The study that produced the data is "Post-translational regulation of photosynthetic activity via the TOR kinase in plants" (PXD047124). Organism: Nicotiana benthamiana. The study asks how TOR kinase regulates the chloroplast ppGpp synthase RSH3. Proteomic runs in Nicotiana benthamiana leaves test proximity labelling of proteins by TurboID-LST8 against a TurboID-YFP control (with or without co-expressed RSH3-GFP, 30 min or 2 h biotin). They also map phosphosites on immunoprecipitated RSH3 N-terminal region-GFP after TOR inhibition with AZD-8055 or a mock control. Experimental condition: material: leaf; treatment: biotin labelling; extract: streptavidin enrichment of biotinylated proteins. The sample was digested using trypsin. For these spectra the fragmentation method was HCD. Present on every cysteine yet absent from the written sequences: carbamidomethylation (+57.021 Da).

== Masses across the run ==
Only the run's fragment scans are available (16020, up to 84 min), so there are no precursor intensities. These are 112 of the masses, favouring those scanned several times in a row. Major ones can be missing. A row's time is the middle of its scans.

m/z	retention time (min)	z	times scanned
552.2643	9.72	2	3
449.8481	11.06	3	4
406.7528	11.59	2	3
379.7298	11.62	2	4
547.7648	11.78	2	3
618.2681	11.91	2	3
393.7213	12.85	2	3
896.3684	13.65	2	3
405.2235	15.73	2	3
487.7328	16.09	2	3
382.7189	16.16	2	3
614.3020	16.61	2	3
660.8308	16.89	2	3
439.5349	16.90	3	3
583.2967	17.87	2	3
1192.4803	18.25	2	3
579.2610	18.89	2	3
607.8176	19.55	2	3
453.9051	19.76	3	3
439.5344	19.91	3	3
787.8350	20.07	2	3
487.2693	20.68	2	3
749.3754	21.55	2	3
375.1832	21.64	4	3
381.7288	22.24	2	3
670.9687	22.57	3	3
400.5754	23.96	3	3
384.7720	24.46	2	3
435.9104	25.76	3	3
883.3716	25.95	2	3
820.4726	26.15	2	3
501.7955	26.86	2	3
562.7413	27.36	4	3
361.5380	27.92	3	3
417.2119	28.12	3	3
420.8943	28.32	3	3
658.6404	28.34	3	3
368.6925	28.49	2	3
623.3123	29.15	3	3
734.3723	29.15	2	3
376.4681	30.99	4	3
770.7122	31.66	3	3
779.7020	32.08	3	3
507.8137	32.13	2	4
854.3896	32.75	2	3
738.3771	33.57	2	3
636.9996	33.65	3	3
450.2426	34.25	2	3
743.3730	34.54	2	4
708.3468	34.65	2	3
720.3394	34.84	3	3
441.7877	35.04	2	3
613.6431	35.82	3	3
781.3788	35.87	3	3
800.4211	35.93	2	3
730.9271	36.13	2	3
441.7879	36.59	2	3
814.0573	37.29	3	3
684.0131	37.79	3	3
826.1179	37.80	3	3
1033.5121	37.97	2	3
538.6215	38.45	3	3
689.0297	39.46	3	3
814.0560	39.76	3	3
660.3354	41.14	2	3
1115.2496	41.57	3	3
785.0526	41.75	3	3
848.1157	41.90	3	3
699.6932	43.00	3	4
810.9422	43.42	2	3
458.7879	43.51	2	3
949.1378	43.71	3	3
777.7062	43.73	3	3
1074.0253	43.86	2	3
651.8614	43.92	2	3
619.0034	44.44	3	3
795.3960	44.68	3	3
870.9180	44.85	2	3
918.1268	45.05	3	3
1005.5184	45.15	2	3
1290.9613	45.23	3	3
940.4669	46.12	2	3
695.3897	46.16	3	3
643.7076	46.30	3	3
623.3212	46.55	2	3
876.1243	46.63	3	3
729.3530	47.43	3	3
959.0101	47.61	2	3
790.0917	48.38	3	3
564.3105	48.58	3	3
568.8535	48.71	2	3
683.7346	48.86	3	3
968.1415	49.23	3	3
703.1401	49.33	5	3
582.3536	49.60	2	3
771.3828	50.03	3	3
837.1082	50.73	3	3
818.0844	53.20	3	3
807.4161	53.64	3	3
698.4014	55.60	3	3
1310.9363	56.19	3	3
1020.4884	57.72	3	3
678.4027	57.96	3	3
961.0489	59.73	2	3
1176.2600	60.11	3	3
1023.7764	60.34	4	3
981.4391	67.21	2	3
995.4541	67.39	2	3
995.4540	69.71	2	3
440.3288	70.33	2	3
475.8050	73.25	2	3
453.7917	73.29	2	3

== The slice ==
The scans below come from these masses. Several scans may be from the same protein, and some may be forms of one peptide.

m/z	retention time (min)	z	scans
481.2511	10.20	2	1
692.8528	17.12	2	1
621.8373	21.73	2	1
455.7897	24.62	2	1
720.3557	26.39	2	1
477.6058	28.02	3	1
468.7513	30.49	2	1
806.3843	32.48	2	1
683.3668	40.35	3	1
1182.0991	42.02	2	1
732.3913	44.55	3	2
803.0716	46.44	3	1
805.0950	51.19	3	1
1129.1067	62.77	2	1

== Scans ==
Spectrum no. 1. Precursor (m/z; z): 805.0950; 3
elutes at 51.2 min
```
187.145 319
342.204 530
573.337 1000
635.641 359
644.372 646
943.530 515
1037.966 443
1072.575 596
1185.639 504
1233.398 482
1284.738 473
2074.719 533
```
Fragment matches: {"y6": 573.34, "y7": 644.37, "y11": 1072.58, "b3": 342.20, "y10": 943.53, "y12": 1185.64, "y13": 1284.74}
Assignment: ILDVPTSECIVIEDALAGVQAAK picked at isotope +1 - 0.90
Protein: NHL repeat-containing protein 2 (LOC107775778, A0A1S3YFK6, Nicotiana tabacum)

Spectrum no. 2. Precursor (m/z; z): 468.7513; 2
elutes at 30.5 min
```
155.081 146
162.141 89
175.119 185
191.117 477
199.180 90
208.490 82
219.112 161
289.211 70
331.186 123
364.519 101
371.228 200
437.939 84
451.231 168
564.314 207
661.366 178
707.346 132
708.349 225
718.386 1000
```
Fragment matches: {"y6": 718.39, "a2": 191.12, "y4": 564.31, "y1": 175.12, "y5": 661.37, "y3": 451.23, "b2": 219.11, "internal GP": 155.08, "y5^2": 331.19}
Assignment: AFGPLFER - 0.99
Protein: Exocyst complex component SEC5 (LOC104222125, A0A1U7W332, Nicotiana sylvestris)

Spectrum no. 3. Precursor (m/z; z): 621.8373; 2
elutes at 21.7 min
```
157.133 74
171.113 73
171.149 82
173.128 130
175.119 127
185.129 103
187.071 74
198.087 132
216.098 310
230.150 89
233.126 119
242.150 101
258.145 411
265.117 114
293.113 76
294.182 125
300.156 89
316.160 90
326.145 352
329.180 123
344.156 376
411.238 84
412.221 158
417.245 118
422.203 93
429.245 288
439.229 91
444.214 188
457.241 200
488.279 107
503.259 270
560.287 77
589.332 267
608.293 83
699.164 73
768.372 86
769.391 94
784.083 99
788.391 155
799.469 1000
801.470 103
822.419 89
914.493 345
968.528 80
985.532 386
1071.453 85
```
Fragment matches: {"y8": 799.47, "b3": 258.15, "y10": 985.53, "internal TAGN": 344.16, "y9": 914.49, "y6": 589.33, "b5": 444.21, "b4": 329.18, "y4": 417.25, "y5": 488.28, "internal GIA": 242.15, "internal IAD": 300.16, "a3": 230.15}
Assignment: SGIADPITAGNVK - 0.99
Protein: SURP and G-patch domain-containing protein 1-like protein (LOC104210440, A0A1U7UY20, Nicotiana sylvestris)

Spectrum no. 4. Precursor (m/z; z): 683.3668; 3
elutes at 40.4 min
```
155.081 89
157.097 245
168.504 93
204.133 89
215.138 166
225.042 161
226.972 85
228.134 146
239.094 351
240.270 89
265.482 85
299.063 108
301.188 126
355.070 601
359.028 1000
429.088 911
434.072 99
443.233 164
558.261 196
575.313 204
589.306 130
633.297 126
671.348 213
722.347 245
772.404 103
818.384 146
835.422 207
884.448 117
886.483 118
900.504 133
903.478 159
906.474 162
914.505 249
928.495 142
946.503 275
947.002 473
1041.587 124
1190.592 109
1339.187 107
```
Fragment matches: {"y20^2 isotope": 947.00, "y20^2": 946.50, "y20-CH4SO^2": 914.51, "b2": 157.10, "y8": 722.35, "y9": 835.42, "y7": 575.31, "y10": 906.47, "b10": 928.50, "a10": 900.50, "b11": 1041.59, "b8": 772.40, "y2": 204.13}
Assignment: GVSGAFRPGVLTALM[Oxidation]GVSGAGK - 0.90
Protein: Pleiotropic drug resistance protein 1 (PDR1, Q76CU2, Nicotiana tabacum)

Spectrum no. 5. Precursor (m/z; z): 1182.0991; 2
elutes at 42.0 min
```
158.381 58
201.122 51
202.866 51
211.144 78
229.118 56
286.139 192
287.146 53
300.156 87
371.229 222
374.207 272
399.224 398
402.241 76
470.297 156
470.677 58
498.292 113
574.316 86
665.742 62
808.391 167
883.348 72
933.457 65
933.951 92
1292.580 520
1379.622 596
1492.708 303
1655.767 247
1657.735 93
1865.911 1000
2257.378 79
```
Fragment matches: {"y17": 1865.91, "y13": 1379.62, "y12": 1292.58, "b4": 399.22, "y14": 1492.71, "internal PIY": 374.21, "y15": 1655.77, "a4": 371.23, "b3": 286.14, "y7": 808.39, "a5": 470.30, "b5": 498.29, "y17^2 isotope": 933.95, "internal EGL": 300.16, "internal PI": 211.14, "y3": 402.24, "y17^2": 933.46, "b2": 229.12, "a2": 201.12}
Assignment: VEGLVPIYISPQSGDFSGDNIR - 0.90
Protein: alpha-1,2-Mannosidase (LOC104249918, A0A1U7Z042, Nicotiana sylvestris)

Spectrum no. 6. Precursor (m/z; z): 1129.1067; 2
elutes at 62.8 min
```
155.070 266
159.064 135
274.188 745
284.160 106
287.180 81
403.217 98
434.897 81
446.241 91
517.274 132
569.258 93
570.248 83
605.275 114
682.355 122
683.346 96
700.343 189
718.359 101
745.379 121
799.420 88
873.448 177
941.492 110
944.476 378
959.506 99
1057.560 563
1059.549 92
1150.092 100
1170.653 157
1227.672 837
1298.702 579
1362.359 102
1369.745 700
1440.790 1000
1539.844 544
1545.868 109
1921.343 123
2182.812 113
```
Fragment matches: {"y15": 1440.79, "y12": 1227.67, "y2": 274.19, "y14": 1369.75, "y13": 1298.70, "y10": 1057.56, "y16": 1539.84, "y9": 944.48, "b7-H2O": 700.34, "y8": 873.45, "y11": 1170.65, "y5": 517.27, "y7": 745.38, "b6": 605.28, "b10-H2O": 941.49, "b3-H2O": 284.16, "b7": 718.36, "b10": 959.51, "b4": 403.22, "y4": 446.24, "b8-H2O": 799.42}
Assignment: STLTDSLVAAAGIIAQEVAGDVR - 0.99
Protein: Elongation factor 2 (LOC104247157, A0A1U7YHJ7, Nicotiana sylvestris)

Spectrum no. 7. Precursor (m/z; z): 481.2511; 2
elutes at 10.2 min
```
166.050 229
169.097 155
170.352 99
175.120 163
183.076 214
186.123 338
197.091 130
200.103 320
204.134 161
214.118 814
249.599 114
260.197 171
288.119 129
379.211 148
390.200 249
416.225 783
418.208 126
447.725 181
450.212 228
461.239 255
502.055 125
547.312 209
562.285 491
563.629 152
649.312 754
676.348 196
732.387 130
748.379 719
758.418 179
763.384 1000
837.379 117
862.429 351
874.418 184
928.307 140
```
Fragment matches: {"b2": 214.12, "y7": 649.31, "y8": 748.38, "y6": 562.29, "y9": 862.43, "a2": 186.12, "y5": 461.24, "y4": 390.20, "y2": 204.13, "b2-NH3": 197.09}
Assignment: VNVSTAGEGK - 0.99
Protein: Nuclear pore complex protein Nup50d (NbNup50d, W6JPQ8, Nicotiana benthamiana)

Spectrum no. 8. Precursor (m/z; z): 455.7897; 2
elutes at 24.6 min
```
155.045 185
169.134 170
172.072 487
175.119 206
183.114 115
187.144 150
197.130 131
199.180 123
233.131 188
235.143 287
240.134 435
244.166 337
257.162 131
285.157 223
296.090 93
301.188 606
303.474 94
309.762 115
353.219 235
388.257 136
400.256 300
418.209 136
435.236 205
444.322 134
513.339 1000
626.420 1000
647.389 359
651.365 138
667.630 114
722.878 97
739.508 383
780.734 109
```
Fragment matches: {"y5": 513.34, "y6": 626.42, "b2": 172.07, "y7": 739.51, "b7-H2O": 647.39, "b3": 285.16, "b2-NH3": 155.05, "internal PV-CO": 169.13, "a3": 257.16, "internal PV": 197.13}
Assignment: GNLLPVAVK - 0.90
Protein: Uncharacterized protein LOC104224134 (LOC104224134, A0A1U7W1U7, Nicotiana sylvestris)

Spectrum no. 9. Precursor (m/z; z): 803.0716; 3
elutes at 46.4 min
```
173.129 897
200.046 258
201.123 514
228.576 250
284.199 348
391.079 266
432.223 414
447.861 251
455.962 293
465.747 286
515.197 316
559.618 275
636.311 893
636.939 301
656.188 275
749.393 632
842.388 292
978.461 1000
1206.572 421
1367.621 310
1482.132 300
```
Fragment matches: {"y8": 978.46, "y5": 636.31, "y6": 749.39, "y10": 1206.57, "y3": 432.22, "b3": 284.20}
Assignment: GLLFGSQGAAAEVDINDLGFQER - 0.90
Protein: Pleiotropic drug resistance protein 1 (PDR1, Q76CU2, Nicotiana tabacum)

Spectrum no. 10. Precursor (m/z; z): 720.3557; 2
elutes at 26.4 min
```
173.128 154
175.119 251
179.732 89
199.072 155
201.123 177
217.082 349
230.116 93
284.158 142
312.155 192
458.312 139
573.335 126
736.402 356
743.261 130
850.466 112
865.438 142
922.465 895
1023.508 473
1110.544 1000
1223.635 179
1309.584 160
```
Fragment matches: {"y10": 1110.54, "y8": 922.47, "y9": 1023.51, "y6": 736.40, "b2": 217.08, "y1": 175.12, "b3-H2O": 312.16, "y11": 1223.64, "internal SI": 201.12, "b2-H2O": 199.07, "internal SI-CO": 173.13, "y7": 865.44, "y4": 458.31, "y5": 573.34}
Assignment: ESISTGEYDLAVR - 0.99
Protein: Exocyst complex component SEC5 (LOC104222125, A0A1U7W332, Nicotiana sylvestris)

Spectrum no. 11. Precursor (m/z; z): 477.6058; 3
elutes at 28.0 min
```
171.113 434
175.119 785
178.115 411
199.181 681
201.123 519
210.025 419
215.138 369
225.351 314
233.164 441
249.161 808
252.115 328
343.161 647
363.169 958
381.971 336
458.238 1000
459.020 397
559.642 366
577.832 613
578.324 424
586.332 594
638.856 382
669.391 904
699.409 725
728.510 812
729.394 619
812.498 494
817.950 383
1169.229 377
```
Fragment matches: {"y4": 458.24, "a2": 249.16, "y1": 175.12, "y6": 699.41, "internal LND": 343.16, "y10^2": 577.83, "y5": 586.33, "y7": 812.50}
Assignment: YLNDIIIKPADR - 0.99
Protein: alpha-1,2-Mannosidase (LOC104249918, A0A1U7Z042, Nicotiana sylvestris)

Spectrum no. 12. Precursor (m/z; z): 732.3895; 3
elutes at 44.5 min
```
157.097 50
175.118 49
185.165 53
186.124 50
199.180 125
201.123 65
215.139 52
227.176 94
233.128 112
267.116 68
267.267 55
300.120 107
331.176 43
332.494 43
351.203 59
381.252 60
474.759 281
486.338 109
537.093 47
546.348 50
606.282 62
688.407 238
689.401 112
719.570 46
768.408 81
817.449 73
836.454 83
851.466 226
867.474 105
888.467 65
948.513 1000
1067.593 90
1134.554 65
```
Fragment matches: {"y8": 948.51, "y8^2": 474.76, "y6": 688.41, "y7": 851.47, "a2": 199.18, "y4": 486.34, "internal PSD": 300.12, "b2": 227.18, "b8-H2O": 817.45, "b11": 1134.55, "b4-H2O": 381.25, "internal LT": 215.14, "y1": 175.12}
Assignment: LLTAFTTSPSDIPYSDVVLR - 0.90
Protein: alpha-1,2-Mannosidase (LOC104249918, A0A1U7Z042, Nicotiana sylvestris)

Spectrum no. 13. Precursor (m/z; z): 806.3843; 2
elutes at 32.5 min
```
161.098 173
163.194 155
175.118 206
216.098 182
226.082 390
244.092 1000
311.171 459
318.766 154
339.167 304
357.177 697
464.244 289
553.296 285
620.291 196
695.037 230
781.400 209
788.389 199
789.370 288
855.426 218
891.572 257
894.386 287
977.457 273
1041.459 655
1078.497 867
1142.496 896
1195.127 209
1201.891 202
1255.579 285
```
Fragment matches: {"b2": 244.09, "y9": 1142.50, "y9-CH4SO": 1078.50, "b3": 357.18, "y8": 1041.46, "b2-H2O": 226.08, "b3-H2O": 339.17, "y7": 894.39, "b5-H2O": 553.30, "y10": 1255.58, "y8-CH4SO": 977.46, "a2": 216.10}
Assignment: ENLLTFEDM[Oxidation]ENLK - 0.90
Protein: alpha-1,2-Mannosidase (LOC104249918, A0A1U7Z042, Nicotiana sylvestris)

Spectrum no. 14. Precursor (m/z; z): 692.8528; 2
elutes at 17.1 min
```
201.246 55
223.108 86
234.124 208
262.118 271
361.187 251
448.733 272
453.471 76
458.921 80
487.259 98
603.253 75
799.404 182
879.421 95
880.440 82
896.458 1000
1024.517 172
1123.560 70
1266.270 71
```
Fragment matches: {"y8": 896.46, "y8^2": 448.73, "b2": 262.12, "b3": 361.19, "a2": 234.12, "y7": 799.40, "y9": 1024.52, "y4": 487.26}
Assignment: NFVQPPSQPNSR[Methyl] - 0.35; alternatively none of these - 0.65
Protein: Exocyst complex component SEC5 (LOC104222125, A0A1U7W332, Nicotiana sylvestris), if the peptide is right

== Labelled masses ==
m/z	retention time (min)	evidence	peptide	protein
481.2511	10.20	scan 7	VNVSTAGEGK	NbNup50d
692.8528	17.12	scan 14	NFVQPPSQPNSR[Methyl] (only a guess)	Exocyst complex component SEC5 (A0A1U7W332), if the peptide is right
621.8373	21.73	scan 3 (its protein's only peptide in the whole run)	SGIADPITAGNVK	SURP and G-patch domain-containing protein 1-like protein (A0A1U7UY20) (rests on one peptide)
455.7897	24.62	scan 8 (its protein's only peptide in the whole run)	GNLLPVAVK	Uncharacterized protein LOC104224134 (A0A1U7W1U7) (rests on one peptide)
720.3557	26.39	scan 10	ESISTGEYDLAVR	Exocyst complex component SEC5 (A0A1U7W332)
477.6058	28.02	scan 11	YLNDIIIKPADR	alpha-1,2-Mannosidase (A0A1U7Z042)
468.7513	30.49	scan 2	AFGPLFER	Exocyst complex component SEC5 (A0A1U7W332)
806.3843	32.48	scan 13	ENLLTFEDM[Oxidation]ENLK	alpha-1,2-Mannosidase (A0A1U7Z042)
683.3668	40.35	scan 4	GVSGAFRPGVLTALM[Oxidation]GVSGAGK	PDR1
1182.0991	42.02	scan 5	VEGLVPIYISPQSGDFSGDNIR	alpha-1,2-Mannosidase (A0A1U7Z042)
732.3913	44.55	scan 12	LLTAFTTSPSDIPYSDVVLR	alpha-1,2-Mannosidase (A0A1U7Z042)
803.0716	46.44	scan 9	GLLFGSQGAAAEVDINDLGFQER	PDR1
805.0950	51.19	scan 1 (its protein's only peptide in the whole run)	ILDVPTSECIVIEDALAGVQAAK picked at isotope +1	NHL repeat-containing protein 2 (A0A1S3YFK6) (rests on one peptide)
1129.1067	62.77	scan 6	STLTDSLVAAAGIIAQEVAGDVR	Elongation factor 2 (A0A1U7YHJ7)

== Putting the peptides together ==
- Scans 2 and 10: 2 peptides of Exocyst complex component SEC5 (LOC104222125, A0A1U7W332, Nicotiana sylvestris). These scans cover residues 328-335 and 364-376 of its 1107 residues. Scan 14 may belong here too.
- Scans 4 and 9: 2 peptides of Pleiotropic drug resistance protein 1 (PDR1, Q76CU2, Nicotiana tabacum). These scans cover residues 68-90 and 867-888 of its 1434 residues.
- Scans 5, 11, 12 and 13: 4 peptides of alpha-1,2-Mannosidase (LOC104249918, A0A1U7Z042, Nicotiana sylvestris). These scans cover residues 265-284, 337-358, 454-466 and 512-523 of its 629 residues.